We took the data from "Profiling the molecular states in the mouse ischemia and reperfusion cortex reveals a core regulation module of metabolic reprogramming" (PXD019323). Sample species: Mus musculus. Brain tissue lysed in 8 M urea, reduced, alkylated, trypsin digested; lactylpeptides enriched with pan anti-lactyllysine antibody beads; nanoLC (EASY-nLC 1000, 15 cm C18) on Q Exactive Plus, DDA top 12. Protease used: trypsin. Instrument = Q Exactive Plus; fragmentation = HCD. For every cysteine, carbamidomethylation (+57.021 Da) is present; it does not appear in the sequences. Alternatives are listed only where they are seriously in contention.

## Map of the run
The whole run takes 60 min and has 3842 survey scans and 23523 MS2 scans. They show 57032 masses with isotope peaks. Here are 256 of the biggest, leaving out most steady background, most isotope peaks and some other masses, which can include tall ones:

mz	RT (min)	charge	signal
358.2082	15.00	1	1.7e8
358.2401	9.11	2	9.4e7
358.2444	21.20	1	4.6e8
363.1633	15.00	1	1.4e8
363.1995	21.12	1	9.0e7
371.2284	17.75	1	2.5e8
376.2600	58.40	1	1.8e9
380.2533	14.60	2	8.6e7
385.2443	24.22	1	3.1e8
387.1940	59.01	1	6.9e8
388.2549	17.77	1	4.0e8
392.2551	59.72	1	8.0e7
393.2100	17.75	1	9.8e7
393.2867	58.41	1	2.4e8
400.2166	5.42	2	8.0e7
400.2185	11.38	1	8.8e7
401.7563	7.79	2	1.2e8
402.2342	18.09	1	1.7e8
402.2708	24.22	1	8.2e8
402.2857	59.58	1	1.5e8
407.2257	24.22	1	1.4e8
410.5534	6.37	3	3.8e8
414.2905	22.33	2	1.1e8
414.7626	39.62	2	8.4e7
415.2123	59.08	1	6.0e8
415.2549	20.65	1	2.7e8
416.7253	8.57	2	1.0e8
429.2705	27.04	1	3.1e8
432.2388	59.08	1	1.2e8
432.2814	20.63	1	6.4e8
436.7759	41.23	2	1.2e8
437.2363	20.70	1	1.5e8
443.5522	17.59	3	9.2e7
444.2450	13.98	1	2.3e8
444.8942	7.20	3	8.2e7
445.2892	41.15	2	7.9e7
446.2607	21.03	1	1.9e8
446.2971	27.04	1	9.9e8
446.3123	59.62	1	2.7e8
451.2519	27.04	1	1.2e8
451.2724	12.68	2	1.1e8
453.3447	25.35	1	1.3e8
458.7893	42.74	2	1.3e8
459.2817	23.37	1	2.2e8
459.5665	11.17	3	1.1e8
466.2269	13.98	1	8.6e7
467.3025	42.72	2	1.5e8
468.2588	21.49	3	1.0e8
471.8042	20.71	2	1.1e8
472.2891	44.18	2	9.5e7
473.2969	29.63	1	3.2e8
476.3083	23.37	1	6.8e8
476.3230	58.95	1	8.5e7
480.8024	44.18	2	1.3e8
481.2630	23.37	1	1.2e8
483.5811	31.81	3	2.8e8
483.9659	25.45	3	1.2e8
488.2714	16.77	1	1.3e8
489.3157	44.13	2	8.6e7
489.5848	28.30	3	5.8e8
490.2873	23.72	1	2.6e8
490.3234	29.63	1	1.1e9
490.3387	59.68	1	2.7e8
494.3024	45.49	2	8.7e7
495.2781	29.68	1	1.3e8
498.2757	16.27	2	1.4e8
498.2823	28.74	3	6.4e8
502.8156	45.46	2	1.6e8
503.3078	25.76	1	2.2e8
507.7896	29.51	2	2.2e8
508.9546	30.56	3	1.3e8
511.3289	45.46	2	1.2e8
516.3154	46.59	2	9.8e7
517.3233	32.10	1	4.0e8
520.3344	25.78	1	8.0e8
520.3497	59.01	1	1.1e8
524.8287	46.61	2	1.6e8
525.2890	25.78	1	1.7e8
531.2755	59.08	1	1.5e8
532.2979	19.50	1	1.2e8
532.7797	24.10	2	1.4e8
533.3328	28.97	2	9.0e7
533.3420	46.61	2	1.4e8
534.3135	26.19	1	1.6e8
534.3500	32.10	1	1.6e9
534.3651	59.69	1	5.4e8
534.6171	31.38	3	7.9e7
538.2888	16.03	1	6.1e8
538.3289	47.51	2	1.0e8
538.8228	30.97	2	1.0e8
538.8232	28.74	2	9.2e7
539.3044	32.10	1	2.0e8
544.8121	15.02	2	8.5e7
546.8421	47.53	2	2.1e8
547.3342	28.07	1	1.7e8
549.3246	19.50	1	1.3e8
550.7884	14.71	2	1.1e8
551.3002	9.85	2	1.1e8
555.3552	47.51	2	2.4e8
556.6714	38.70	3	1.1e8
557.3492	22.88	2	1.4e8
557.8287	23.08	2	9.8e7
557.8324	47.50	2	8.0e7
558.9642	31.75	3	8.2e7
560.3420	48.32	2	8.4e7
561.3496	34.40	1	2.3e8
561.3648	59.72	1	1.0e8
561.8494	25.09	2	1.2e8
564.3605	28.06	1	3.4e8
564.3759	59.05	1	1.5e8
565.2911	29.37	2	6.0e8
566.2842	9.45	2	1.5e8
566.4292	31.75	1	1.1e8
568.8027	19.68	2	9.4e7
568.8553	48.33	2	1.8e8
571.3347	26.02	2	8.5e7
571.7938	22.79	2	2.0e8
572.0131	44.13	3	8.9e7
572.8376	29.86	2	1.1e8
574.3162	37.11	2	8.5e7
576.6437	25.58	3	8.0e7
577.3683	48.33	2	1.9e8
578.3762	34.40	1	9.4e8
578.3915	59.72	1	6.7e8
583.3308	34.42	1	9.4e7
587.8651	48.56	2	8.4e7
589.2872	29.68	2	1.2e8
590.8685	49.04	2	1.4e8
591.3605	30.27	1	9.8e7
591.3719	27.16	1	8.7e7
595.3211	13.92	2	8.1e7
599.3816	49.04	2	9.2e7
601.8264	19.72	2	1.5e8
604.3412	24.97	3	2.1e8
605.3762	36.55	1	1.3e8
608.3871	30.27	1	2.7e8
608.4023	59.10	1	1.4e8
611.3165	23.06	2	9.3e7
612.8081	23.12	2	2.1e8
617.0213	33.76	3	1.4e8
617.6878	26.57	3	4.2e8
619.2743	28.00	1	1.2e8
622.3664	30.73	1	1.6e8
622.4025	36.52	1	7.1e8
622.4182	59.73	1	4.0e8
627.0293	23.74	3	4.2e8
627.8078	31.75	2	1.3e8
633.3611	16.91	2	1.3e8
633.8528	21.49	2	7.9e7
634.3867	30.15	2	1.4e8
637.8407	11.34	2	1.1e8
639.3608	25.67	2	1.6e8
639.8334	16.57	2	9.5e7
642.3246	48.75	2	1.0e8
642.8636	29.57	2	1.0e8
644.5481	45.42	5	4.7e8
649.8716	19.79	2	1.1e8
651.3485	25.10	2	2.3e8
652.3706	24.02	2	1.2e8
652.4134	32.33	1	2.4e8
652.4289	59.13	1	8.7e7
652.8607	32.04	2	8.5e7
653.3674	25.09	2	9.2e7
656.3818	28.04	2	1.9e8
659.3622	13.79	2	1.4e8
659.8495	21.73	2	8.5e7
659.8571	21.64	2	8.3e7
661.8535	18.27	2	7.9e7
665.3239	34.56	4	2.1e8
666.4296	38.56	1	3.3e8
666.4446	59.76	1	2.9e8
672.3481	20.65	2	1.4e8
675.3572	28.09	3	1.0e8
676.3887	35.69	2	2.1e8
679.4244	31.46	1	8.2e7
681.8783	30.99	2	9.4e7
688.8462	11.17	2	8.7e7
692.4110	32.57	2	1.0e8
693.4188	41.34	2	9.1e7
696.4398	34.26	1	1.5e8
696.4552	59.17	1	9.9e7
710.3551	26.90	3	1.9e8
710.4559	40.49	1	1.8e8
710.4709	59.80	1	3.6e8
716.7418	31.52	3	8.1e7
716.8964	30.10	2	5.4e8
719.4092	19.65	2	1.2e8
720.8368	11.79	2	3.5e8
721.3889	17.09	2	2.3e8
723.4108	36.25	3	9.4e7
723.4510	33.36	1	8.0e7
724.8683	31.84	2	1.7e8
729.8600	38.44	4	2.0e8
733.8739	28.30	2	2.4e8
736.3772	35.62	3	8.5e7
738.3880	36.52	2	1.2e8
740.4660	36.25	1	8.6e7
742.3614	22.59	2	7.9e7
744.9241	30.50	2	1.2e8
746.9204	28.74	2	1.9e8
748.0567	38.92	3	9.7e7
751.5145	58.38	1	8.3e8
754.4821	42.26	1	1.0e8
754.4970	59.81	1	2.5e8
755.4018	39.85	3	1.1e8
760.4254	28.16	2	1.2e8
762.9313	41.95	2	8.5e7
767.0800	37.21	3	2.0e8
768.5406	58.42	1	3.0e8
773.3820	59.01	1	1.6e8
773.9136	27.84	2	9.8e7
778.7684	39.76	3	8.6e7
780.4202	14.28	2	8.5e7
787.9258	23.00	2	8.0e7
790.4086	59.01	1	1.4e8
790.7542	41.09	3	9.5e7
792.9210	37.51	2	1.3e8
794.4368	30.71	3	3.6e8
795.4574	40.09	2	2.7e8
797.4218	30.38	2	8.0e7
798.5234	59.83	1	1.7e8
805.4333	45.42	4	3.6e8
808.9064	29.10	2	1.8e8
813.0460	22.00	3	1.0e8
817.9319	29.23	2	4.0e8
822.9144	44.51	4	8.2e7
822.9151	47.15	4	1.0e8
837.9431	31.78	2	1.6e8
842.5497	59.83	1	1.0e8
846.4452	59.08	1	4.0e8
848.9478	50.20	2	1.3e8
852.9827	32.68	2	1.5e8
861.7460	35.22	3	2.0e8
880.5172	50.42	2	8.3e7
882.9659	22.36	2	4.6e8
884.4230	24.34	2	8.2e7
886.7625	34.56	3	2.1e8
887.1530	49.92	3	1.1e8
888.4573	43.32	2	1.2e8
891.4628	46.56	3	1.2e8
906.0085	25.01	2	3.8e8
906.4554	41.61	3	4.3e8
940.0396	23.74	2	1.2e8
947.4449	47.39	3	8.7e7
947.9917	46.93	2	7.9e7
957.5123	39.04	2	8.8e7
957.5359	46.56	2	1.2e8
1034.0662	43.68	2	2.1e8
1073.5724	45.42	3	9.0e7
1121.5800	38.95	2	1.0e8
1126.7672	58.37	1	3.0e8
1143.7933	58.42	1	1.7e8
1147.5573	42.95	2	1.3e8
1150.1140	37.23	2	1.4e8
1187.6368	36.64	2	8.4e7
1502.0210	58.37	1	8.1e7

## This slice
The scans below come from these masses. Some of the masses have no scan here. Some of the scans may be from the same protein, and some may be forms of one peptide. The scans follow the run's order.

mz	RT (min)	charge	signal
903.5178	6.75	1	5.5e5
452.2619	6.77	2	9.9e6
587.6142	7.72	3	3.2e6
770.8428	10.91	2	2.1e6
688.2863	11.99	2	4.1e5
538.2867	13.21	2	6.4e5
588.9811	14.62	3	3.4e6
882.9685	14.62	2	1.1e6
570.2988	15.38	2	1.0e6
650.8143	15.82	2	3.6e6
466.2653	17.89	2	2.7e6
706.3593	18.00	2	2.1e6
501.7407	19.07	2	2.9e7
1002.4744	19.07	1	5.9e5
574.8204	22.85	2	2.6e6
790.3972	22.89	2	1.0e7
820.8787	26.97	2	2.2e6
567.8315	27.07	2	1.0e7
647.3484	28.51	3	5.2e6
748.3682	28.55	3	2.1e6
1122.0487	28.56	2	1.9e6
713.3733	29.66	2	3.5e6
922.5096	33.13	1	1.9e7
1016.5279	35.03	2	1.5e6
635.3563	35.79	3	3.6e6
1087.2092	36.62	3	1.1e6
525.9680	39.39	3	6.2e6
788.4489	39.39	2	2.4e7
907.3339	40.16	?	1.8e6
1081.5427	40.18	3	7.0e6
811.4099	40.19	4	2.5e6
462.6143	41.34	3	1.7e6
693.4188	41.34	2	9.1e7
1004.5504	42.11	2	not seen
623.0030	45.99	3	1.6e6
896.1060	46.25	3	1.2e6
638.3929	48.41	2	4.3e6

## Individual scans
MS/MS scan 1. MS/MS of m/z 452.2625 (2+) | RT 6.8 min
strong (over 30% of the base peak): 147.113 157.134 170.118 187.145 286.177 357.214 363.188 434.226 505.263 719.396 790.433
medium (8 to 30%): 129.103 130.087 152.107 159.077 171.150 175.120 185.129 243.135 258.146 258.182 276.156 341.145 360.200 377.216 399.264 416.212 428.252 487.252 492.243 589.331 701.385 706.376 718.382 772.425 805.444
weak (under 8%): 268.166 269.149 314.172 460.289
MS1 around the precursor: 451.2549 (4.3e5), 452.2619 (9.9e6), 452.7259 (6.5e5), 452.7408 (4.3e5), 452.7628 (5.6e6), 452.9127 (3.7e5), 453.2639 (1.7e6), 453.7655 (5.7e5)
Best match: IAK[hydroxyisobutyryl]AASEK, very likely, 90%
Labelled peaks: 147.11 is y(1), 276.16 is y(2), 363.19 is y(3), 434.23 is y(4), 505.26 is y(5), 719.40 is y(6), 360.20 is y(6)++, 790.43 is y(7), 185.13 is b(2), 399.26 is b(3), 129.10 is y(1)-H2O, 130.09 is y(1)-NH3, 258.15 is y(2)-H2O, 416.21 is y(4)-H2O, 487.25 is y(5)-H2O, 701.39 is y(6)-H2O, 772.43 is y(7)-H2O, 157.13 is a(2), 159.08 is internal-AS, 258.18 is internal-AK[hydroxyisobutyryl]-CO, 286.18 is internal-AK[hydroxyisobutyryl], 357.21 is internal-AK[hydroxyisobutyryl]A, 428.25 is internal-AK[hydroxyisobutyryl]AA

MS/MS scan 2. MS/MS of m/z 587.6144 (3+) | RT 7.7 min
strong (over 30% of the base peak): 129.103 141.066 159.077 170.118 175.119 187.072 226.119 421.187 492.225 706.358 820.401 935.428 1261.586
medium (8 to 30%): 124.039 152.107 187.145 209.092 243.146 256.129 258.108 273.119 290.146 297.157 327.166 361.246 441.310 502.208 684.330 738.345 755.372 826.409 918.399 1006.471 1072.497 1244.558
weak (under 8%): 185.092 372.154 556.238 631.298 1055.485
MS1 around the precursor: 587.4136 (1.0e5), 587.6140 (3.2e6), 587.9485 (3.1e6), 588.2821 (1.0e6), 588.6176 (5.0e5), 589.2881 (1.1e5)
Best match: GEANKPSAADNK[hydroxyisobutyryl]AMDR, very likely, 90%
Labelled peaks: 175.12 is y(1), 290.15 is y(2), 421.19 is y(3), 492.23 is y(4), 706.36 is y(5), 820.40 is y(6), 935.43 is y(7), 1006.47 is y(8), 1261.59 is y(11), 631.30 is y(11)++, 187.07 is b(2), 258.11 is b(3), 372.15 is b(4), 684.33 is b(7), 755.37 is b(8), 826.41 is b(9), 1055.49 is b(11), 273.12 is y(2)-NH3, 918.40 is y(7)-NH3, 1244.56 is y(11)-NH3, 738.35 is b(8)-NH3, 159.08 is a(2), 185.09 is internal-PS, 243.15 is internal-NK, 256.13 is internal-PSA, 327.17 is internal-PSAA, 556.24 is internal-PSAADN

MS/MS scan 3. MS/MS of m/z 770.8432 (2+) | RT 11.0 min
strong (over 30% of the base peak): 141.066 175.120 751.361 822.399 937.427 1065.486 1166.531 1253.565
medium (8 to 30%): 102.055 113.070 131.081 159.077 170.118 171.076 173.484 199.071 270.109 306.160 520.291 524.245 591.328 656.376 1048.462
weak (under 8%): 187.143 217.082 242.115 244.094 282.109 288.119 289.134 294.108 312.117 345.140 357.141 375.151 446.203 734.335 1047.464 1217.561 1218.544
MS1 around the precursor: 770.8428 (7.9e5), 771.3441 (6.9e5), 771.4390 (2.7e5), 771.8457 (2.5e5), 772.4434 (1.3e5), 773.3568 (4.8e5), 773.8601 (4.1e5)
Best match: GTESTQDACAK[hydroxyisobutyryl]MR, very likely, 90%
Labelled peaks: 175.12 is y(1), 306.16 is y(2), 520.29 is y(3), 591.33 is y(4), 751.36 is y(5), 822.40 is y(6), 937.43 is y(7), 1065.49 is y(8), 1166.53 is y(9), 1253.57 is y(10), 159.08 is b(2), 288.12 is b(3), 375.15 is b(4), 289.13 is y(2)-NH3, 734.34 is y(5)-NH3, 1047.46 is y(8)-H2O, 1048.46 is y(8)-NH3, 524.25 is y(8)-H2O++, 141.07 is b(2)-H2O, 270.11 is b(3)-H2O, 357.14 is b(4)-H2O, 131.08 is a(2), 199.07 is internal-ES-H2O, 217.08 is internal-ES, 244.09 is internal-QD, 345.14 is internal-TQD, 102.06 is imm(E)

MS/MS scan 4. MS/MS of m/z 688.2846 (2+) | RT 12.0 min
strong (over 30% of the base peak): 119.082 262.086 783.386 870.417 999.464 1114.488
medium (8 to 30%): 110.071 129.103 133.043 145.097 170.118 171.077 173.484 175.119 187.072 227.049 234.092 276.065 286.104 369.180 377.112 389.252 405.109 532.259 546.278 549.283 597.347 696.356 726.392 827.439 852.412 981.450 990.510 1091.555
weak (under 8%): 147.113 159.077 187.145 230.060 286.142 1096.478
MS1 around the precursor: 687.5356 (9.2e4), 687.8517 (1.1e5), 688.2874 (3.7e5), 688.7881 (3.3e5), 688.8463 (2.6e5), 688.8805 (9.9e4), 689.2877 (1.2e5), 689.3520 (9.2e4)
Best match: TCDESSFCK[hydroxyisobutyryl]R, very likely, 90%
Labelled peaks: 175.12 is y(1), 389.25 is y(2), 549.28 is y(3), 696.36 is y(4), 783.39 is y(5), 870.42 is y(6), 999.46 is y(7), 1114.49 is y(8), 262.09 is b(2), 377.11 is b(3), 532.26 is y(3)-NH3, 852.41 is y(6)-H2O, 981.45 is y(7)-H2O, 1096.48 is y(8)-H2O, 234.09 is a(2), 276.07 is internal-CD, 405.11 is internal-CDE, 133.04 is imm(C(cam))

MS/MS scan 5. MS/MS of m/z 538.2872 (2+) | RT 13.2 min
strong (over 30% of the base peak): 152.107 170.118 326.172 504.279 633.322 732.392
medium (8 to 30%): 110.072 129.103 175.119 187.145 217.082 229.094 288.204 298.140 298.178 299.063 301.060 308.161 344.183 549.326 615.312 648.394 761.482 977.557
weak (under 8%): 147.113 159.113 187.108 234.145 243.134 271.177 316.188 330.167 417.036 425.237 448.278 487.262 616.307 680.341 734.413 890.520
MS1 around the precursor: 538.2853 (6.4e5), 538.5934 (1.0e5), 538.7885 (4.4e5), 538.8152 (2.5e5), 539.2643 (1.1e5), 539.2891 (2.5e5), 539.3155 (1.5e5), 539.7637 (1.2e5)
Best match: EK[hydroxyisobutyryl]VESELR, very likely, 90%
Labelled peaks: 175.12 is y(1), 288.20 is y(2), 504.28 is y(4), 633.32 is y(5), 732.39 is y(6), 344.18 is b(2), 330.17 is b(5)++, 271.18 is y(2)-NH3, 615.31 is y(5)-H2O, 308.16 is y(5)-H2O++, 326.17 is b(2)-H2O, 425.24 is b(3)-H2O, 316.19 is a(2), 217.08 is internal-ES, 243.13 is internal-EL

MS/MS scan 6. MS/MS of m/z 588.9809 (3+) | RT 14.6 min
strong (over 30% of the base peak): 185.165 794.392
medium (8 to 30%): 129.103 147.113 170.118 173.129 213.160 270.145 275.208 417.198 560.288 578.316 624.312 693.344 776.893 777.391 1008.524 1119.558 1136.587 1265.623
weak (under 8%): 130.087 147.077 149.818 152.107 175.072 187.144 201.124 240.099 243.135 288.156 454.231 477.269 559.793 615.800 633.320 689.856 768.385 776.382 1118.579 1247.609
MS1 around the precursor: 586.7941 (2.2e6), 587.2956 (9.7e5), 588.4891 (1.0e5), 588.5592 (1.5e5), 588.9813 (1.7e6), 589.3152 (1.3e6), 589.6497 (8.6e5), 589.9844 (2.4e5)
Best match: VISSIEQK[hydroxyisobutyryl]TDTSDKK, very likely, 90%
Labelled peaks: 147.11 is y(1), 275.21 is y(2), 477.27 is y(4), 578.32 is y(5), 693.34 is y(6), 794.39 is y(7), 1008.52 is y(8), 1136.59 is y(9), 1265.62 is y(10), 633.32 is y(10)++, 689.86 is y(11)++, 776.89 is y(13)++, 213.16 is b(2), 129.10 is y(1)-H2O, 130.09 is y(1)-NH3, 776.38 is y(7)-H2O, 1118.58 is y(9)-H2O, 1119.56 is y(9)-NH3, 559.79 is y(9)-H2O++, 1247.61 is y(10)-H2O, 624.31 is y(10)-H2O++, 185.17 is a(2), 147.08 is internal-SS-CO, 173.13 is internal-IS-CO, 175.07 is internal-SS, 201.12 is internal-IS, 243.14 is internal-IE, 270.15 is internal-ISS-H2O, 288.16 is internal-ISS, 417.20 is internal-SSIE, 777.39 is y(13)++ isotope

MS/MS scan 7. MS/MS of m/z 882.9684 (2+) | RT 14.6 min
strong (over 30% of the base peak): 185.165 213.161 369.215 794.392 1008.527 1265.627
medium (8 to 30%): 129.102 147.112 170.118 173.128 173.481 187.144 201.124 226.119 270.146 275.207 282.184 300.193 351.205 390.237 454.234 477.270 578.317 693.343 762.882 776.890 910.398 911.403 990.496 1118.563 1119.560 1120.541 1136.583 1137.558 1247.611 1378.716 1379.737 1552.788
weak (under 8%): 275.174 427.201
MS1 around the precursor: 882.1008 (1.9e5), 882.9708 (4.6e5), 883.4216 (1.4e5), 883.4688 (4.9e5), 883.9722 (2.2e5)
The same neutral mass as scan 6, at another charge and at about the same time. Recurring here: that scan's y(4), y(5), y(6), y(7), y(8), y(9), y(10) and y(13)++.
Best match: VISSIEQK[hydroxyisobutyryl]TDTSDKK, very likely, 90%
Labelled peaks: 147.11 is y(1), 275.21 is y(2), 390.24 is y(3), 477.27 is y(4), 578.32 is y(5), 693.34 is y(6), 794.39 is y(7), 1008.53 is y(8), 1136.58 is y(9), 1265.63 is y(10), 1378.72 is y(11), 1552.79 is y(13), 776.89 is y(13)++, 213.16 is b(2), 300.19 is b(3), 129.10 is y(1)-H2O, 1118.56 is y(9)-H2O, 1119.56 is y(9)-NH3, 1247.61 is y(10)-H2O, 282.18 is b(3)-H2O, 369.22 is b(4)-H2O, 185.17 is a(2), 173.13 is internal-IS-CO, 201.12 is internal-IS

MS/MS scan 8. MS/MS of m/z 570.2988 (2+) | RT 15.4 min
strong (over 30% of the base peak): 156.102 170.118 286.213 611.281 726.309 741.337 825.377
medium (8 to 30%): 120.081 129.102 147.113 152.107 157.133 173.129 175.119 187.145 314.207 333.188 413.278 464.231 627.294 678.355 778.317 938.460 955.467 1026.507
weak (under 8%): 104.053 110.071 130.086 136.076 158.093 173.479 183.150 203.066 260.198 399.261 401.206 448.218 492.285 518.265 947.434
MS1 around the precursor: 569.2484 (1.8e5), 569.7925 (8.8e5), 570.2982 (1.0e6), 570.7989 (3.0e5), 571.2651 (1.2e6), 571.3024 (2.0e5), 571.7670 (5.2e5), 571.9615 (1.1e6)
Best match: LAK[hydroxyisobutyryl]NYGMTR, very likely, 90%
Labelled peaks: 175.12 is y(1), 464.23 is y(4), 627.29 is y(5), 741.34 is y(6), 955.47 is y(7), 1026.51 is y(8), 399.26 is b(3), 158.09 is y(1)-NH3, 157.13 is a(2), 104.05 is imm(M), 136.08 is imm(Y)

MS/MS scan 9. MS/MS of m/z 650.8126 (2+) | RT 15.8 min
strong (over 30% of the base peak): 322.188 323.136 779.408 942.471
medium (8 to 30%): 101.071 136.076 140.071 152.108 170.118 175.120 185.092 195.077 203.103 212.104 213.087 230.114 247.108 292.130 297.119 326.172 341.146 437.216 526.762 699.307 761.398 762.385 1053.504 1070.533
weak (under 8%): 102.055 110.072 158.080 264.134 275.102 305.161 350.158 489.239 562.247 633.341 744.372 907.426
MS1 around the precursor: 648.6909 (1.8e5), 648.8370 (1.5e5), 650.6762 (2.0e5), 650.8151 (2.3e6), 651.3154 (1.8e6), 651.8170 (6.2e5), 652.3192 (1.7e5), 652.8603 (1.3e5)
Best match: ETQYQK[hydroxyisobutyryl]DFR, very likely, 90%
Labelled peaks: 175.12 is y(1), 322.19 is y(2), 437.22 is y(3), 779.41 is y(5), 942.47 is y(6), 1070.53 is y(7), 305.16 is y(2)-NH3, 633.34 is y(4)-H2O, 761.40 is y(5)-H2O, 762.39 is y(5)-NH3, 1053.50 is y(7)-NH3, 526.76 is y(7)-H2O++, 213.09 is b(2)-H2O, 341.15 is b(3)-H2O, 102.06 is a(1), 203.10 is a(2), 212.10 is internal-TQ-H2O, 230.11 is internal-TQ, 264.13 is internal-QY-CO, 292.13 is internal-QY, 101.07 is imm(Q), 136.08 is imm(Y)

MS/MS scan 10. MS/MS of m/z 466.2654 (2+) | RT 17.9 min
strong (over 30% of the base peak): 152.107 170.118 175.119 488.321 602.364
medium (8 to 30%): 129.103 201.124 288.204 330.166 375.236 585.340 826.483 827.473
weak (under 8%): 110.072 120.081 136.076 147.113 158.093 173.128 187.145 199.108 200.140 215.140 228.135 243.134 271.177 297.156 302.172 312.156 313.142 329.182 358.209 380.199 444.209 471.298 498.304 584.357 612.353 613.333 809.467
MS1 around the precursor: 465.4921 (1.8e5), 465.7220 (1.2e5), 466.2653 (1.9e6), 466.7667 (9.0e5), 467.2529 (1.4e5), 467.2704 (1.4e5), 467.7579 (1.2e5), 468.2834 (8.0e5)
Best match: DK[hydroxyisobutyryl]NLSLR, very likely, 90%
Labelled peaks: 175.12 is y(1), 288.20 is y(2), 375.24 is y(3), 488.32 is y(4), 602.36 is y(5), 330.17 is b(2), 444.21 is b(3), 158.09 is y(1)-NH3, 271.18 is y(2)-NH3, 358.21 is y(3)-NH3, 471.30 is y(4)-NH3, 584.36 is y(5)-H2O, 585.34 is y(5)-NH3, 312.16 is b(2)-H2O, 313.14 is b(2)-NH3, 302.17 is a(2), 173.13 is internal-LS-CO, 200.14 is internal-NL-CO, 201.12 is internal-LS, 228.14 is internal-NL, 329.18 is internal-K[hydroxyisobutyryl]N

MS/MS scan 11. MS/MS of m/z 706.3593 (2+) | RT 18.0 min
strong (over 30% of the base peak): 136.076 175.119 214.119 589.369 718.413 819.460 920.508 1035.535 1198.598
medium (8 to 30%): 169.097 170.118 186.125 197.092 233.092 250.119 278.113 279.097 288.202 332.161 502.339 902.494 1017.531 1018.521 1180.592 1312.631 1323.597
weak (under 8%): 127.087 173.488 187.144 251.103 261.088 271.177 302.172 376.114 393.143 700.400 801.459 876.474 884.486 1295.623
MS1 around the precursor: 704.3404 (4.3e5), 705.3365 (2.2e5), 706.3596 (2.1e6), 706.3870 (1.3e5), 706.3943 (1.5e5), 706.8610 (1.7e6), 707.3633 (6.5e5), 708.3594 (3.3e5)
Best match: VNYDTTESK[hydroxyisobutyryl]LR, very likely, 90%
Labelled peaks: 175.12 is y(1), 288.20 is y(2), 502.34 is y(3), 589.37 is y(4), 718.41 is y(5), 819.46 is y(6), 920.51 is y(7), 1035.54 is y(8), 1198.60 is y(9), 1312.63 is y(10), 214.12 is b(2), 271.18 is y(2)-NH3, 700.40 is y(5)-H2O, 902.49 is y(7)-H2O, 1017.53 is y(8)-H2O, 1180.59 is y(9)-H2O, 1295.62 is y(10)-NH3, 197.09 is b(2)-NH3, 186.13 is a(2), 250.12 is internal-NY-CO, 251.10 is internal-YD-CO, 278.11 is internal-NY, 279.10 is internal-YD, 302.17 is internal-SK[hydroxyisobutyryl], 393.14 is internal-NYD, 136.08 is imm(Y)

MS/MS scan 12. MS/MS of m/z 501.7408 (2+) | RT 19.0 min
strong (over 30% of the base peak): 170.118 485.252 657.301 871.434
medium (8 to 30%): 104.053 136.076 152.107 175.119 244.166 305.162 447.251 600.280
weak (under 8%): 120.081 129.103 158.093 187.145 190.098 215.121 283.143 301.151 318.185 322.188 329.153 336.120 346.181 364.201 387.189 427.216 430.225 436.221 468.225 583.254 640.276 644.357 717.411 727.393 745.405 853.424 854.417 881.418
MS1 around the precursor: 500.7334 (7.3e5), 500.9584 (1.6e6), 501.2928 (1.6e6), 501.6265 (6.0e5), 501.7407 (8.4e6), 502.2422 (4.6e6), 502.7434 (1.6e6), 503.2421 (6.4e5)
Best match: MK[hydroxyisobutyryl]GDYFR, very likely, 90%
Labelled peaks: 175.12 is y(1), 322.19 is y(2), 485.25 is y(3), 600.28 is y(4), 657.30 is y(5), 329.15 is y(5)++, 871.43 is y(6), 436.22 is y(6)++, 346.18 is b(2), 158.09 is y(1)-NH3, 305.16 is y(2)-NH3, 468.23 is y(3)-NH3, 583.25 is y(4)-NH3, 640.28 is y(5)-NH3, 853.42 is y(6)-H2O, 427.22 is y(6)-H2O++, 318.19 is a(2), 336.12 is internal-GDY, 387.19 is internal-K[hydroxyisobutyryl]GD, 104.05 is imm(M), 120.08 is imm(F), 136.08 is imm(Y)

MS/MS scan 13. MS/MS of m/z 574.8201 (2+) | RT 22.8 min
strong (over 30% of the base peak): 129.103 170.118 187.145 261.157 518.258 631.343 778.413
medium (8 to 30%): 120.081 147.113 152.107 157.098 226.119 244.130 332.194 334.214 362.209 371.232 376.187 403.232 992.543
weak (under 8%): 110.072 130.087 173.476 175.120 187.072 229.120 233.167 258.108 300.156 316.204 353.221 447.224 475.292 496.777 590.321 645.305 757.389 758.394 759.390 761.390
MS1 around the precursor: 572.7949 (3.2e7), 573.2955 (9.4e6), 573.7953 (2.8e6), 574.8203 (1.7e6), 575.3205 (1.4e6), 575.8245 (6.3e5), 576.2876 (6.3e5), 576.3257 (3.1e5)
Best match: GVK[hydroxyisobutyryl]FIDAANK, very likely, 90%
Labelled peaks: 147.11 is y(1), 261.16 is y(2), 332.19 is y(3), 403.23 is y(4), 518.26 is y(5), 631.34 is y(6), 778.41 is y(7), 992.54 is y(8), 496.78 is y(8)++, 157.10 is b(2), 371.23 is b(3), 130.09 is y(1)-NH3, 244.13 is y(2)-NH3, 761.39 is y(7)-NH3, 353.22 is b(3)-H2O, 129.10 is a(2), 187.07 is internal-DA, 229.12 is internal-ID, 258.11 is internal-DAA, 300.16 is internal-IDA, 334.21 is internal-K[hydroxyisobutyryl]F-CO, 362.21 is internal-K[hydroxyisobutyryl]F, 376.19 is internal-FID, 447.22 is internal-FIDA, 475.29 is internal-K[hydroxyisobutyryl]FI, 590.32 is internal-K[hydroxyisobutyryl]FID, 120.08 is imm(F)

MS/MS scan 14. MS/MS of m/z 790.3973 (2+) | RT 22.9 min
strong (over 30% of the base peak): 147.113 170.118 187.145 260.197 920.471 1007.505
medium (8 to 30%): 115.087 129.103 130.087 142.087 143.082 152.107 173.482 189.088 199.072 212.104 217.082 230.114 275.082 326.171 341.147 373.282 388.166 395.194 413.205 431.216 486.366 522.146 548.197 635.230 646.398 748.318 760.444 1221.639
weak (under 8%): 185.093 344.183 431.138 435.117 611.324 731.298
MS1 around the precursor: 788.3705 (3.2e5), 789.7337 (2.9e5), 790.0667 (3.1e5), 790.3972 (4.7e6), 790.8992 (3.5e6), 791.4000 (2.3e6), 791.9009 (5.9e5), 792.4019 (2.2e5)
Best match: AASEK[hydroxyisobutyryl]SCNCLLLK, very likely, 90%
Labelled peaks: 147.11 is y(1), 260.20 is y(2), 373.28 is y(3), 486.37 is y(4), 646.40 is y(5), 760.44 is y(6), 920.47 is y(7), 1007.51 is y(8), 1221.64 is y(9), 611.32 is y(9)++, 143.08 is b(2), 230.11 is b(3), 129.10 is y(1)-H2O, 130.09 is y(1)-NH3, 212.10 is b(3)-H2O, 341.15 is b(4)-H2O, 115.09 is a(2), 189.09 is internal-SE-CO, 199.07 is internal-SE-H2O, 217.08 is internal-SE, 275.08 is internal-CN, 326.17 is internal-EK[hydroxyisobutyryl]-H2O, 344.18 is internal-EK[hydroxyisobutyryl], 388.17 is internal-NCL, 413.21 is internal-SEK[hydroxyisobutyryl]-H2O, 431.22 is internal-SEK[hydroxyisobutyryl], 522.15 is internal-SCNC, 548.20 is internal-CNCL

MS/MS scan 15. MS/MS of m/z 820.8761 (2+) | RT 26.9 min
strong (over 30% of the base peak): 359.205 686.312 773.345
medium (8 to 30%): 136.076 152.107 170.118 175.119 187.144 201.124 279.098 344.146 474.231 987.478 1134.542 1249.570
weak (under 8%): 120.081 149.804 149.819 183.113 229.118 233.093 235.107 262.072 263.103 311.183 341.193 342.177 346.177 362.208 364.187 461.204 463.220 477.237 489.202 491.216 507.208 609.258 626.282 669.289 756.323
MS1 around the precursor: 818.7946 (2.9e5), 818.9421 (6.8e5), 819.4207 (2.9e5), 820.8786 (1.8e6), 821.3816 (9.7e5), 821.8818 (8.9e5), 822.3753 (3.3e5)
Best match: YDLDFK[hydroxyisobutyryl]SPDDPSR, very likely, 90%
Labelled peaks: 175.12 is y(1), 359.21 is y(3), 474.23 is y(4), 686.31 is y(6), 773.35 is y(7), 987.48 is y(8), 1134.54 is y(9), 1249.57 is y(10), 279.10 is b(2), 507.21 is b(4), 341.19 is y(3)-H2O, 342.18 is y(3)-NH3, 669.29 is y(6)-NH3, 756.32 is y(7)-NH3, 489.20 is b(4)-H2O, 364.19 is a(3), 201.12 is internal-DL-CO, 229.12 is internal-DL, 235.11 is internal-DF-CO, 263.10 is internal-DF, 344.15 is internal-DLD, 362.21 is internal-FK[hydroxyisobutyryl], 477.24 is internal-DFK[hydroxyisobutyryl], 491.22 is internal-DLDF, 120.08 is imm(F), 136.08 is imm(Y)

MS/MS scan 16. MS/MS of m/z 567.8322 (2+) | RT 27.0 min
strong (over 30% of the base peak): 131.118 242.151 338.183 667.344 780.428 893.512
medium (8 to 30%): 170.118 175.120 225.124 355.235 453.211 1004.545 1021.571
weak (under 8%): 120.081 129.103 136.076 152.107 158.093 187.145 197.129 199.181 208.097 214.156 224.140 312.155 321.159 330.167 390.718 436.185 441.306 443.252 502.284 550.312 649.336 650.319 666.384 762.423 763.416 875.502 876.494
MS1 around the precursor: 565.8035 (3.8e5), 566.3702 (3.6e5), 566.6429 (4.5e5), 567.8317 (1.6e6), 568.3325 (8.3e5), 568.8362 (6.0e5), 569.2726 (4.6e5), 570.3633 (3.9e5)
Best match: LQLIK[hydroxyisobutyryl]DYR, very likely, 90%
Labelled peaks: 175.12 is y(1), 338.18 is y(2), 453.21 is y(3), 667.34 is y(4), 780.43 is y(5), 390.72 is y(5)++, 893.51 is y(6), 1021.57 is y(7), 242.15 is b(2), 355.24 is b(3), 158.09 is y(1)-NH3, 321.16 is y(2)-NH3, 436.19 is y(3)-NH3, 649.34 is y(4)-H2O, 650.32 is y(4)-NH3, 762.42 is y(5)-H2O, 875.50 is y(6)-H2O, 876.49 is y(6)-NH3, 1004.55 is y(7)-NH3, 502.28 is y(7)-H2O++, 224.14 is b(2)-H2O, 225.12 is b(2)-NH3, 214.16 is a(2), 330.17 is internal-K[hydroxyisobutyryl]D, 441.31 is internal-LIK[hydroxyisobutyryl], 443.25 is internal-IK[hydroxyisobutyryl]D, 136.08 is imm(Y)

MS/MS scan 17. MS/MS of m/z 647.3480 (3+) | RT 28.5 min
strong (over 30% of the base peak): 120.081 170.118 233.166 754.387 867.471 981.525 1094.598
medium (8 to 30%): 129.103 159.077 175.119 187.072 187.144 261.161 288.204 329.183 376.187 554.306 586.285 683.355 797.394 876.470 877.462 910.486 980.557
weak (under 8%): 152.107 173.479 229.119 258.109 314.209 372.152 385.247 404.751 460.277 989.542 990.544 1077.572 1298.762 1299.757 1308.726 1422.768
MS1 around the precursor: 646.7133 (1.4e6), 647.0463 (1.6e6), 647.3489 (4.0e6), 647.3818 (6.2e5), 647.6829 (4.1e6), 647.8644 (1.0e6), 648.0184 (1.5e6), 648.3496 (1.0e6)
Best match: FIDAANK[hydroxyisobutyryl]NIIAEHEIR, very likely, 90%
Labelled peaks: 175.12 is y(1), 288.20 is y(2), 554.31 is y(4), 683.36 is y(5), 754.39 is y(6), 867.47 is y(7), 980.56 is y(8), 1094.60 is y(9), 1308.73 is y(10), 1422.77 is y(11), 261.16 is b(2), 376.19 is b(3), 1077.57 is y(9)-NH3, 233.17 is a(2), 159.08 is internal-DA-CO, 187.07 is internal-DA, 229.12 is internal-ID, 258.11 is internal-DAA, 329.18 is internal-NK[hydroxyisobutyryl], 372.15 is internal-DAAN, 120.08 is imm(F)

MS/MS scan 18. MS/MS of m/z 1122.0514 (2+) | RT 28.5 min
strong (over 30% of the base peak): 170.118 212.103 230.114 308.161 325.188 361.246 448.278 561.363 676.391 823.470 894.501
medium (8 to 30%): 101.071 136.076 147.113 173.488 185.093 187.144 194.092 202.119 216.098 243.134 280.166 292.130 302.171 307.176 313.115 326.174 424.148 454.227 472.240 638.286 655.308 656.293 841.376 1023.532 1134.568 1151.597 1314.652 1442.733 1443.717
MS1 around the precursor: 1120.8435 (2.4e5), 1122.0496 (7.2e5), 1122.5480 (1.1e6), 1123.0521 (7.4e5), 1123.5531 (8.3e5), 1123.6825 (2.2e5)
Best match: QTIENSQGAYQEAFDISK[hydroxyisobutyryl]K, very likely, 90%
Labelled peaks: 147.11 is y(1), 361.25 is y(2), 448.28 is y(3), 561.36 is y(4), 676.39 is y(5), 823.47 is y(6), 894.50 is y(7), 1023.53 is y(8), 1151.60 is y(9), 1314.65 is y(10), 1442.73 is y(12), 230.11 is b(2), 472.24 is b(4), 1134.57 is y(9)-NH3, 212.10 is b(2)-H2O, 325.19 is b(3)-H2O, 326.17 is b(3)-NH3, 454.23 is b(4)-H2O, 655.31 is b(6)-H2O, 656.29 is b(6)-NH3, 841.38 is b(8)-NH3, 101.07 is a(1), 202.12 is a(2), 216.10 is internal-SQ, 243.13 is internal-IE, 292.13 is internal-YQ, 302.17 is internal-SK[hydroxyisobutyryl], 136.08 is imm(Y)

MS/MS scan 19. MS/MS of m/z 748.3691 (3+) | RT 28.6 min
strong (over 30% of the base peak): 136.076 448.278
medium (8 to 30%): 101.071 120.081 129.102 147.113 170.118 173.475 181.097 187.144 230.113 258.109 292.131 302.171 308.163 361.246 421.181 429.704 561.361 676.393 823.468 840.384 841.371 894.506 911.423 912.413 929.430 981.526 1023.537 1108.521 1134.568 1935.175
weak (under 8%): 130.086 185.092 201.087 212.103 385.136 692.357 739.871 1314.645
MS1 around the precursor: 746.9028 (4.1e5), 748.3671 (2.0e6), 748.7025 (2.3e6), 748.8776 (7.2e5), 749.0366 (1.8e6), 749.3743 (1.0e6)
Same neutral mass as scan 18, at another charge and at about the same time. The peaks in common include scan 18's y(2), y(3), y(4), y(5), y(6), y(7), y(8) and y(10).
Best match: QTIENSQGAYQEAFDISK[hydroxyisobutyryl]K, very likely, 90%
Labelled peaks: 147.11 is y(1), 361.25 is y(2), 448.28 is y(3), 561.36 is y(4), 676.39 is y(5), 823.47 is y(6), 894.51 is y(7), 1023.54 is y(8), 1314.65 is y(10), 230.11 is b(2), 929.43 is b(9), 129.10 is y(1)-H2O, 130.09 is y(1)-NH3, 1134.57 is y(9)-NH3, 212.10 is b(2)-H2O, 840.38 is b(8)-H2O, 841.37 is b(8)-NH3, 911.42 is b(9)-H2O, 912.41 is b(9)-NH3, 101.07 is a(1), 201.09 is internal-EA, 258.11 is internal-QE, 292.13 is internal-YQ, 302.17 is internal-SK[hydroxyisobutyryl], 120.08 is imm(F), 136.08 is imm(Y)

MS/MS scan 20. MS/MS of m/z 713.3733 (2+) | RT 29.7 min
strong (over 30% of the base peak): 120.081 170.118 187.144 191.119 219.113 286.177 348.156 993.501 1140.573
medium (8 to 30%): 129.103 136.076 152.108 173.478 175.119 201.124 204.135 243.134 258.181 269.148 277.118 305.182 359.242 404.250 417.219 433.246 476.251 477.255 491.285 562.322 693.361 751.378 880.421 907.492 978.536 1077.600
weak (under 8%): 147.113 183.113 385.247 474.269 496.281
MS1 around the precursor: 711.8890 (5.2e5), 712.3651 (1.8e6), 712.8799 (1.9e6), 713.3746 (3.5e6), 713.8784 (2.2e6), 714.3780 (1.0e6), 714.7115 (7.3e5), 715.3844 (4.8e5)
Best match: AK[hydroxyisobutyryl]FLENYDAIR, very likely, 90%
Labelled peaks: 175.12 is y(1), 359.24 is y(3), 474.27 is y(4), 751.38 is y(6), 880.42 is y(7), 993.50 is y(8), 1140.57 is y(9), 286.18 is b(2), 433.25 is b(3), 269.15 is b(2)-NH3, 258.18 is a(2), 120.08 is imm(F), 136.08 is imm(Y)

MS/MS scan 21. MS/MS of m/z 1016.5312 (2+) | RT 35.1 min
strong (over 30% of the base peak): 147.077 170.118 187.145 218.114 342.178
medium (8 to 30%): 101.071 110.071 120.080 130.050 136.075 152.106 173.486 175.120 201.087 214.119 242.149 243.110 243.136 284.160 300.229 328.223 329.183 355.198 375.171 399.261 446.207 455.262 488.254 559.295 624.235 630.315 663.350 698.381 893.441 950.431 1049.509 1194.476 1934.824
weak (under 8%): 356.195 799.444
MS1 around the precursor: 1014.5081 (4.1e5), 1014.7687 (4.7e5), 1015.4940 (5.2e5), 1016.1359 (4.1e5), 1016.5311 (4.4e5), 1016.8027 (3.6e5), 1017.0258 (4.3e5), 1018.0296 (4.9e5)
Best match: VNQIGSVTESLQACK[hydroxyisobutyryl]LAQ, long shot, 25%; else VNQIGSVTESIQACK[hydroxyisobutyryl]LAQ, long shot, 10%
Labelled peaks under the best match: 147.08 is y(1), 218.11 is y(2), 214.12 is b(2), 342.18 is b(3), 455.26 is b(4), 698.38 is b(7), 130.05 is y(1)-NH3, 201.09 is y(2)-NH3, 329.18 is internal-SLQ, 356.20 is internal-NQI, 399.26 is internal-K[hydroxyisobutyryl]LA, 446.21 is internal-ACK[hydroxyisobutyryl], 488.25 is internal-CK[hydroxyisobutyryl]L, 559.30 is internal-ACK[hydroxyisobutyryl]L, 101.07 is imm(Q)

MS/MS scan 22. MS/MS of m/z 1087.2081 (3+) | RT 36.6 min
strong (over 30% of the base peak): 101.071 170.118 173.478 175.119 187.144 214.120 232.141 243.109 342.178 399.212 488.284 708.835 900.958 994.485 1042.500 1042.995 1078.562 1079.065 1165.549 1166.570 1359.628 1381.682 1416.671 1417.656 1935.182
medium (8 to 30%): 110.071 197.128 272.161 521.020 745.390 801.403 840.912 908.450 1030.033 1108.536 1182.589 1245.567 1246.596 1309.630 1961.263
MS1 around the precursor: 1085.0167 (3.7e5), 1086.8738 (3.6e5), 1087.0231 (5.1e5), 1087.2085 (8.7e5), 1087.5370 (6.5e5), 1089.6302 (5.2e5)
Best match: VNQIGSVTESLQACK[hydroxyisobutyryl]LAQSNGWGVM[Oxidation]VSHR picked at isotope +1, long shot, 20%; else VNQIGSVTESIQACK[hydroxyisobutyryl]LAQSNGWGVM[Oxidation]VSHR picked at isotope +1, long shot, 10%
Labelled peaks under the best match: 175.12 is y(1), 399.21 is y(3), 801.40 is y(7), 1245.57 is y(11), 214.12 is b(2), 342.18 is b(3), 101.07 is imm(Q), 110.07 is imm(H)

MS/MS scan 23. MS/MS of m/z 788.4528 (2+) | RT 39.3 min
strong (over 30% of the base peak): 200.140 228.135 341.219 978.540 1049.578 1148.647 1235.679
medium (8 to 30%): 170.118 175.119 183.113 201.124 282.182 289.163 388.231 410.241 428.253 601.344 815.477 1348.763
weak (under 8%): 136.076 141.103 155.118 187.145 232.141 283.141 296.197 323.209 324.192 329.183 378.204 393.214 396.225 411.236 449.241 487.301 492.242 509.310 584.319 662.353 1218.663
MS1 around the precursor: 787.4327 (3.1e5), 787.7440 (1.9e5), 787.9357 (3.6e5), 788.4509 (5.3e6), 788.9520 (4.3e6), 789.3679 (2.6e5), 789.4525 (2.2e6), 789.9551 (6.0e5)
Best match: NLLSVAYK[hydroxyisobutyryl]NVVGGR, very likely, 90%
Labelled peaks: 175.12 is y(1), 232.14 is y(2), 289.16 is y(3), 388.23 is y(4), 487.30 is y(5), 601.34 is y(6), 815.48 is y(7), 978.54 is y(8), 1049.58 is y(9), 1148.65 is y(10), 1235.68 is y(11), 1348.76 is y(12), 228.14 is b(2), 341.22 is b(3), 428.25 is b(4), 584.32 is y(6)-NH3, 1218.66 is y(11)-NH3, 323.21 is b(3)-H2O, 324.19 is b(3)-NH3, 410.24 is b(4)-H2O, 509.31 is b(5)-H2O, 200.14 is a(2), 183.11 is internal-LS-H2O, 201.12 is internal-LS, 329.18 is internal-K[hydroxyisobutyryl]N, 378.20 is internal-YK[hydroxyisobutyryl], 449.24 is internal-AYK[hydroxyisobutyryl], 136.08 is imm(Y)

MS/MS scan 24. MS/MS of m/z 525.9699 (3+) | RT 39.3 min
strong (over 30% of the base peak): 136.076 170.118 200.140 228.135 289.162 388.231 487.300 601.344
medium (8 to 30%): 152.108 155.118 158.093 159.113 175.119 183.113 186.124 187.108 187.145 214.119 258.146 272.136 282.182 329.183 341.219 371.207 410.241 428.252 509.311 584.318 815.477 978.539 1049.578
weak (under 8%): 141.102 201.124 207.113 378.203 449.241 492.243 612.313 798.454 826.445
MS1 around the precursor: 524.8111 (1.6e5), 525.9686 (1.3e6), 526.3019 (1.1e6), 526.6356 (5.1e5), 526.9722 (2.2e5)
Same neutral mass as scan 23, at another charge and at about the same time. The peaks in common include scan 23's y(1), y(3), y(4), y(5), y(6), y(7), y(8) and y(9).
Best match: NLLSVAYK[hydroxyisobutyryl]NVVGGR, very likely, 90%
Labelled peaks: 175.12 is y(1), 289.16 is y(3), 388.23 is y(4), 487.30 is y(5), 601.34 is y(6), 815.48 is y(7), 978.54 is y(8), 1049.58 is y(9), 228.14 is b(2), 341.22 is b(3), 428.25 is b(4), 158.09 is y(1)-NH3, 272.14 is y(3)-NH3, 371.21 is y(4)-NH3, 584.32 is y(6)-NH3, 798.45 is y(7)-NH3, 410.24 is b(4)-H2O, 509.31 is b(5)-H2O, 200.14 is a(2), 159.11 is internal-SV-CO, 183.11 is internal-LS-H2O, 186.12 is internal-NV-CO, 187.11 is internal-SV, 201.12 is internal-LS, 214.12 is internal-NV, 258.15 is internal-SVA, 329.18 is internal-K[hydroxyisobutyryl]N, 378.20 is internal-YK[hydroxyisobutyryl], 449.24 is internal-AYK[hydroxyisobutyryl], 492.24 is internal-YK[hydroxyisobutyryl]N, 136.08 is imm(Y)

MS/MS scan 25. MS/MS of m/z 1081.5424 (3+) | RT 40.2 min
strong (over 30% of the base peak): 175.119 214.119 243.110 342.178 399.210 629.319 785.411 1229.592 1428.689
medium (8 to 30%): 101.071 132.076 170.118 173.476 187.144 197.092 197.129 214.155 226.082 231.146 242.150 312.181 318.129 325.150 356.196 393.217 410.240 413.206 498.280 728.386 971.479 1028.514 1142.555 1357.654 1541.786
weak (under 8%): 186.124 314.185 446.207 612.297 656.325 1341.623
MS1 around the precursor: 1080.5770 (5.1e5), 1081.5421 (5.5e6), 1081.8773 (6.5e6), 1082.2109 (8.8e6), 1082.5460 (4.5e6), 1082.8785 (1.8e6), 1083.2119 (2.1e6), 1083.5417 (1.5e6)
Best match: VNQIGSVTESLQACK[hydroxyisobutyryl]LAQSNGWGVMVSHR, toss-up, 60%; else VNQIGSVTESIQACK[hydroxyisobutyryl]LAQSNGWGVMVSHR, long shot, 30%
Labelled peaks under the best match: 175.12 is y(1), 312.18 is y(2), 399.21 is y(3), 498.28 is y(4), 629.32 is y(5), 728.39 is y(6), 785.41 is y(7), 971.48 is y(8), 1028.51 is y(9), 1142.56 is y(10), 1229.59 is y(11), 1357.65 is y(12), 1428.69 is y(13), 1541.79 is y(14), 214.12 is b(2), 342.18 is b(3), 612.30 is y(5)-NH3, 197.09 is b(2)-NH3, 325.15 is b(3)-NH3, 186.12 is a(2), 314.19 is a(3), 214.16 is internal-QI-CO, 242.15 is internal-QI, 243.11 is internal-NQ, 318.13 is internal-TES, 356.20 is internal-NQI, 446.21 is internal-ACK[hydroxyisobutyryl], 101.07 is imm(Q)

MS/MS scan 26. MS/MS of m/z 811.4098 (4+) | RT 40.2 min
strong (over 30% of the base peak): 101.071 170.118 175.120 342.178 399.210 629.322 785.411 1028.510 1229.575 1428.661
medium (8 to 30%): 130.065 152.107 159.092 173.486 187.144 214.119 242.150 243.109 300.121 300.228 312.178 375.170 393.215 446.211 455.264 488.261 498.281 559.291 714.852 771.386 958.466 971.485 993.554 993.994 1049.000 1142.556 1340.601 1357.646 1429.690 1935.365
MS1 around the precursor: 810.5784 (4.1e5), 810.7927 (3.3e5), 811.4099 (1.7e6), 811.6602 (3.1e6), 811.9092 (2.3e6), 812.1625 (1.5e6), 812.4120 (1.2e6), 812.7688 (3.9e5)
Best match: VNQIGSVTESLQACK[hydroxyisobutyryl]LAQSNGWGVMVSHR, toss-up, 60%; else VNQIGSVTESIQACK[hydroxyisobutyryl]LAQSNGWGVMVSHR, long shot, 30%
Labelled peaks under the best match: 175.12 is y(1), 312.18 is y(2), 399.21 is y(3), 498.28 is y(4), 629.32 is y(5), 785.41 is y(7), 393.22 is y(7)++, 971.49 is y(8), 1028.51 is y(9), 1142.56 is y(10), 1229.58 is y(11), 1357.65 is y(12), 714.85 is y(13)++, 771.39 is y(14)++, 958.47 is y(16)++, 993.99 is y(17)++, 214.12 is b(2), 342.18 is b(3), 455.26 is b(4), 1340.60 is y(12)-NH3, 1049.00 is y(18)-H2O++, 242.15 is internal-QI, 243.11 is internal-NQ, 375.17 is internal-CK[hydroxyisobutyryl], 446.21 is internal-ACK[hydroxyisobutyryl], 559.29 is internal-ACK[hydroxyisobutyryl]L, 101.07 is imm(Q), 159.09 is imm(W)

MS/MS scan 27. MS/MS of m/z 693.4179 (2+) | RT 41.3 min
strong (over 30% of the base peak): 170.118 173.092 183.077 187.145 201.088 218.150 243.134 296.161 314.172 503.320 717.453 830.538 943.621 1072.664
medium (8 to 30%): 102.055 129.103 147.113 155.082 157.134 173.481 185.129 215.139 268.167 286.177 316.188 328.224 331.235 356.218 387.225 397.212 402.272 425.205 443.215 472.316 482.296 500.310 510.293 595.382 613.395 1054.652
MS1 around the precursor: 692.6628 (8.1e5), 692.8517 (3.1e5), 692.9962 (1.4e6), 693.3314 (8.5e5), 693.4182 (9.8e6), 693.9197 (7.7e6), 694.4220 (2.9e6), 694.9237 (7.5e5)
Best match: EALELLK[hydroxyisobutyryl]TAIAK, very likely, 90%
Labelled peaks: 147.11 is y(1), 218.15 is y(2), 331.24 is y(3), 402.27 is y(4), 503.32 is y(5), 717.45 is y(6), 830.54 is y(7), 943.62 is y(8), 472.32 is y(8)++, 1072.66 is y(9), 201.09 is b(2), 314.17 is b(3), 443.22 is b(4), 129.10 is y(1)-H2O, 1054.65 is y(9)-H2O, 183.08 is b(2)-H2O, 296.16 is b(3)-H2O, 425.21 is b(4)-H2O, 102.06 is a(1), 173.09 is a(2), 286.18 is a(3), 157.13 is internal-AL-CO, 185.13 is internal-AL, 215.14 is internal-LE-CO, 243.13 is internal-LE, 316.19 is internal-K[hydroxyisobutyryl]T, 328.22 is internal-LK[hydroxyisobutyryl], 356.22 is internal-LEL, 387.23 is internal-K[hydroxyisobutyryl]TA, 500.31 is internal-LK[hydroxyisobutyryl]TA

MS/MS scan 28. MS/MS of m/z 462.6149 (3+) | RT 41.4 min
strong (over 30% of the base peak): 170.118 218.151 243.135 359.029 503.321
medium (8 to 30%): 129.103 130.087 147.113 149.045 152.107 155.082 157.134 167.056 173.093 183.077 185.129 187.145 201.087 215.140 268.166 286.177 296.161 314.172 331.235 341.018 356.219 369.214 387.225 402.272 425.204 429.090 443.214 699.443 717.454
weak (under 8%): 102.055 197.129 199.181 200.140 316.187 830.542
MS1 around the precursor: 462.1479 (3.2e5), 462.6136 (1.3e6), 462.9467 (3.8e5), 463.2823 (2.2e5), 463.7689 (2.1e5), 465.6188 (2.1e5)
The same neutral mass as scan 27, at another charge and at about the same time. The peaks in common include that scan's b(4), y(1), y(2), y(3), y(4), y(5), y(6) and y(7).
Best match: EALELLK[hydroxyisobutyryl]TAIAK, very likely, 90%
Labelled peaks: 147.11 is y(1), 218.15 is y(2), 331.24 is y(3), 402.27 is y(4), 503.32 is y(5), 717.45 is y(6), 830.54 is y(7), 201.09 is b(2), 314.17 is b(3), 443.21 is b(4), 129.10 is y(1)-H2O, 130.09 is y(1)-NH3, 200.14 is y(2)-H2O, 699.44 is y(6)-H2O, 183.08 is b(2)-H2O, 296.16 is b(3)-H2O, 425.20 is b(4)-H2O, 102.06 is a(1), 173.09 is a(2), 286.18 is a(3), 157.13 is internal-AL-CO, 185.13 is internal-AL, 215.14 is internal-LE-CO, 243.14 is internal-LE, 316.19 is internal-K[hydroxyisobutyryl]T, 356.22 is internal-LEL, 369.21 is internal-K[hydroxyisobutyryl]TA-H2O, 387.23 is internal-K[hydroxyisobutyryl]TA

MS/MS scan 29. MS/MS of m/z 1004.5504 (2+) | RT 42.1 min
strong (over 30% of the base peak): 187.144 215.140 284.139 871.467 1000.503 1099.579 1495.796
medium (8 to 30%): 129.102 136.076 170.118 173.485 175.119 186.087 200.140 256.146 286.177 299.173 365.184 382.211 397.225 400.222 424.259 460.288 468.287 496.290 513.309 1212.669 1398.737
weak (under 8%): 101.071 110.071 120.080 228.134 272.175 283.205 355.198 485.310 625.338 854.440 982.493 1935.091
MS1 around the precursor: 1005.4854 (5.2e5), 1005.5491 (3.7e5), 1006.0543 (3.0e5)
Best match: TLANLPWIVEPGQEAK[hydroxyisobutyryl]R, very likely, 90%
Labelled peaks: 175.12 is y(1), 460.29 is y(3), 871.47 is y(7), 1000.50 is y(8), 1099.58 is y(9), 1212.67 is y(10), 1398.74 is y(11), 1495.80 is y(12), 215.14 is b(2), 286.18 is b(3), 400.22 is b(4), 513.31 is b(5), 854.44 is y(7)-NH3, 982.49 is y(8)-H2O, 382.21 is b(4)-H2O, 187.14 is a(2), 485.31 is a(5), 186.09 is internal-AN, 200.14 is internal-NL-CO, 228.13 is internal-NL, 256.15 is internal-PW-CO, 284.14 is internal-PW, 299.17 is internal-LAN, 397.23 is internal-LPW, 496.29 is internal-PWIV, 625.34 is internal-PWIVE, 101.07 is imm(Q)

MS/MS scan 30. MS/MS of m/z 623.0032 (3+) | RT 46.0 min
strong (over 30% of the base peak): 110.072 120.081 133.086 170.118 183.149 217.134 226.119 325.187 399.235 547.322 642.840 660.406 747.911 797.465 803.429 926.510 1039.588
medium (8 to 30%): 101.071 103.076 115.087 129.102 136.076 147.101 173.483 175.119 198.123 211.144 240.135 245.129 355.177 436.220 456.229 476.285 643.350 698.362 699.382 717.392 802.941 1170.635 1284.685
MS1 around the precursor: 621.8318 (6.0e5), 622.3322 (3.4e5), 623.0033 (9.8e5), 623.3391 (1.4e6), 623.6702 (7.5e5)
Best match: FPQPLNMLEHLASK[hydroxyisobutyryl]R, very likely, 90%
Labelled peaks: 175.12 is y(1), 476.29 is y(3), 547.32 is y(4), 660.41 is y(5), 797.47 is y(6), 399.24 is y(6)++, 926.51 is y(7), 1039.59 is y(8), 1170.64 is y(9), 1284.69 is y(10), 642.84 is y(10)++, 699.38 is y(11)++, 747.91 is y(12)++, 245.13 is b(2), 802.94 is y(13)-H2O++, 803.43 is y(13)-NH3++, 355.18 is b(3)-H2O, 217.13 is a(2), 183.15 is internal-PL-CO, 198.12 is internal-PQ-CO, 211.14 is internal-PL, 226.12 is internal-PQ, 325.19 is internal-PLN, 456.23 is internal-PLNM, 101.07 is imm(Q), 110.07 is imm(H), 120.08 is imm(F)

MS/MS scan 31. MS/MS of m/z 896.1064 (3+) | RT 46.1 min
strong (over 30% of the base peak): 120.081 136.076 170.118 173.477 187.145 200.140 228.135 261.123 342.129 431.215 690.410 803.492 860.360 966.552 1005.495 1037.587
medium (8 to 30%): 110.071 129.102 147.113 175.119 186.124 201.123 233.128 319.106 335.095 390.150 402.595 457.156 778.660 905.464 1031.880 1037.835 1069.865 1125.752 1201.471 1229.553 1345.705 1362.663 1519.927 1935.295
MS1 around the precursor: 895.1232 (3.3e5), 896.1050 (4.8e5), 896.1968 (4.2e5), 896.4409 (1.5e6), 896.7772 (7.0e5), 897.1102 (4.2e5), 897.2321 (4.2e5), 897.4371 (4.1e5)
Best match: NISCAAQDPEDLSTFAYITK[hydroxyisobutyryl]DLK, toss-up, 40%
Labelled peaks: 147.11 is y(1), 690.41 is y(5), 803.49 is y(6), 966.55 is y(7), 1037.59 is y(8), 228.14 is b(2), 860.36 is b(8), 1201.47 is b(11), 129.10 is y(1)-H2O, 905.46 is y(15)-NH3++, 200.14 is a(2), 201.12 is internal-IS, 319.11 is internal-SCA, 342.13 is internal-DPE, 431.22 is internal-TK[hydroxyisobutyryl]D, 457.16 is internal-DPED, 120.08 is imm(F), 136.08 is imm(Y)

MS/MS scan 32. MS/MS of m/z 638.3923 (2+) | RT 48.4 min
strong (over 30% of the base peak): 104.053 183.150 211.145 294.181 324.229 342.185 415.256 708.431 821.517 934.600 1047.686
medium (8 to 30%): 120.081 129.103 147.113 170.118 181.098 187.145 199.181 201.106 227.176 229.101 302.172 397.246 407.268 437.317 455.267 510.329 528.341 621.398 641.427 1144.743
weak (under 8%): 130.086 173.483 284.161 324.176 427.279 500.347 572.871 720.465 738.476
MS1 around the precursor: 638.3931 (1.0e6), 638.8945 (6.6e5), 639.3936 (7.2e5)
Best match: MPILISK[hydroxyisobutyryl]IFK, very likely, 90%
Labelled peaks: 147.11 is y(1), 294.18 is y(2), 407.27 is y(3), 621.40 is y(4), 708.43 is y(5), 821.52 is y(6), 934.60 is y(7), 1047.69 is y(8), 1144.74 is y(9), 572.87 is y(9)++, 229.10 is b(2), 342.19 is b(3), 455.27 is b(4), 129.10 is y(1)-H2O, 130.09 is y(1)-NH3, 324.18 is b(3)-H2O, 201.11 is a(2), 183.15 is internal-PI-CO, 199.18 is internal-IL-CO, 211.15 is internal-PI, 227.18 is internal-IL, 284.16 is internal-SK[hydroxyisobutyryl]-H2O, 302.17 is internal-SK[hydroxyisobutyryl], 324.23 is internal-PIL, 397.25 is internal-ISK[hydroxyisobutyryl]-H2O, 415.26 is internal-ISK[hydroxyisobutyryl], 528.34 is internal-LISK[hydroxyisobutyryl], 738.48 is internal-PILISK[hydroxyisobutyryl], 104.05 is imm(M), 120.08 is imm(F)

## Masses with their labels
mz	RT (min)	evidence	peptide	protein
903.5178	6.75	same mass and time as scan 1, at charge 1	IAK[hydroxyisobutyryl]AASEK	Eno1
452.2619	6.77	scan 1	IAK[hydroxyisobutyryl]AASEK	Eno1
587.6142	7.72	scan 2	GEANKPSAADNK[hydroxyisobutyryl]AMDR	Map6
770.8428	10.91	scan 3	GTESTQDACAK[hydroxyisobutyryl]MR	Anks1b (or a close relative)
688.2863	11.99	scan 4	TCDESSFCK[hydroxyisobutyryl]R	Ganab
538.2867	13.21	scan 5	EK[hydroxyisobutyryl]VESELR	Ywhaq
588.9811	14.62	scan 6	VISSIEQK[hydroxyisobutyryl]TDTSDKK	Ywhaq
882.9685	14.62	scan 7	VISSIEQK[hydroxyisobutyryl]TDTSDKK	Ywhaq
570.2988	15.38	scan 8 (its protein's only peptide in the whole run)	LAK[hydroxyisobutyryl]NYGMTR	Tollip (rests on one peptide)
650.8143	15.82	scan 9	ETQYQK[hydroxyisobutyryl]DFR	Map6
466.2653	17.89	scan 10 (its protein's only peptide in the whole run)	DK[hydroxyisobutyryl]NLSLR	Cdh2 (rests on one peptide)
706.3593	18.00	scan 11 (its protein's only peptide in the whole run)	VNYDTTESK[hydroxyisobutyryl]LR	Snrnp70 (rests on one peptide)
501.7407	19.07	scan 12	MK[hydroxyisobutyryl]GDYFR	Ywhaq (or a close relative)
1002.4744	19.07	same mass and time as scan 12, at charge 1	MK[hydroxyisobutyryl]GDYFR	Ywhaq (or a close relative)
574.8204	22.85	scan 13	GVK[hydroxyisobutyryl]FIDAANK	Anks1b
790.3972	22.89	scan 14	AASEK[hydroxyisobutyryl]SCNCLLLK	Eno1
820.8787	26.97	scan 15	YDLDFK[hydroxyisobutyryl]SPDDPSR	Eno1
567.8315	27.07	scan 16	LQLIK[hydroxyisobutyryl]DYR	Ywhaq
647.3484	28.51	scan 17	FIDAANK[hydroxyisobutyryl]NIIAEHEIR	Anks1b
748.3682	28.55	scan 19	QTIENSQGAYQEAFDISK[hydroxyisobutyryl]K	Ywhaq
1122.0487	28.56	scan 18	QTIENSQGAYQEAFDISK[hydroxyisobutyryl]K	Ywhaq
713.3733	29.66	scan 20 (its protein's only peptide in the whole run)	AK[hydroxyisobutyryl]FLENYDAIR	Uchl3 (rests on one peptide)
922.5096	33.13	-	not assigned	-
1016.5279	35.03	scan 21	VNQIGSVTESLQACK[hydroxyisobutyryl]LAQ (only a guess)	Eno1 (or a close relative), if the peptide is right
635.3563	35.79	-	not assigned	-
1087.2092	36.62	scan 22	VNQIGSVTESLQACK[hydroxyisobutyryl]LAQSNGWGVM[Oxidation]VSHR picked at isotope +1 (only a guess)	Eno1 (or a close relative), if the peptide is right
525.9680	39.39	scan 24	NLLSVAYK[hydroxyisobutyryl]NVVGGR	Ywhaq
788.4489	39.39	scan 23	NLLSVAYK[hydroxyisobutyryl]NVVGGR	Ywhaq
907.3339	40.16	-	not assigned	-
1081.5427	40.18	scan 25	VNQIGSVTESLQACK[hydroxyisobutyryl]LAQSNGWGVMVSHR (I or L uncertain)	Eno1 (or a close relative)
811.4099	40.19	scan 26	VNQIGSVTESLQACK[hydroxyisobutyryl]LAQSNGWGVMVSHR (I or L uncertain)	Eno1 (or a close relative)
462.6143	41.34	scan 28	EALELLK[hydroxyisobutyryl]TAIAK	Eno1
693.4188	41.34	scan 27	EALELLK[hydroxyisobutyryl]TAIAK	Eno1
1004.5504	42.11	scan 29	TLANLPWIVEPGQEAK[hydroxyisobutyryl]R	Anks1b
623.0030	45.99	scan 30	FPQPLNMLEHLASK[hydroxyisobutyryl]R	Ganab
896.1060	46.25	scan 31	NISCAAQDPEDLSTFAYITK[hydroxyisobutyryl]DLK (only a guess)	Anks1b, if the peptide is right
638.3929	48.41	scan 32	MPILISK[hydroxyisobutyryl]IFK	Snta1 (or a close relative)

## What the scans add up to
- Scans 1, 14, 15, 25, 26, 27 and 28: 5 peptides of Alpha-enolase (Eno1, P17182). These scans cover residues 222-233, 257-269 and 328-372 of its 434 residues. 1 of the peptides could also come from a close relative. Scans 21 and 22 may belong here too.
- Scans 2 and 9: 2 peptides of Microtubule-associated protein 6 (Map6, Q7TSJ2). These scans cover residues 151-159 and 471-486 of its 906 residues.
- Scans 3, 13, 17 and 29: 4 peptides of Ankyrin repeat and sterile alpha motif domain-containing protein 1B (Anks1b, Q8BIZ1). These scans cover residues 1076-1088, 1112-1130 and 1232-1248 of its 1259 residues. 1 of the peptides could also come from a close relative. Scan 31 may belong here too.
- Scans 4 and 30: 2 peptides of Neutral alpha-glucosidase AB (Ganab, Q8BHN3). These scans cover residues 40-49 and 446-460 of its 944 residues.
- Scans 5, 6, 7, 12, 16, 18, 19, 23 and 24: 6 peptides of 14-3-3 protein theta (Ywhaq, P68254). These scans cover residues 42-55, 61-91, 121-127 and 140-158 of its 245 residues. 1 of the peptides could also come from a close relative.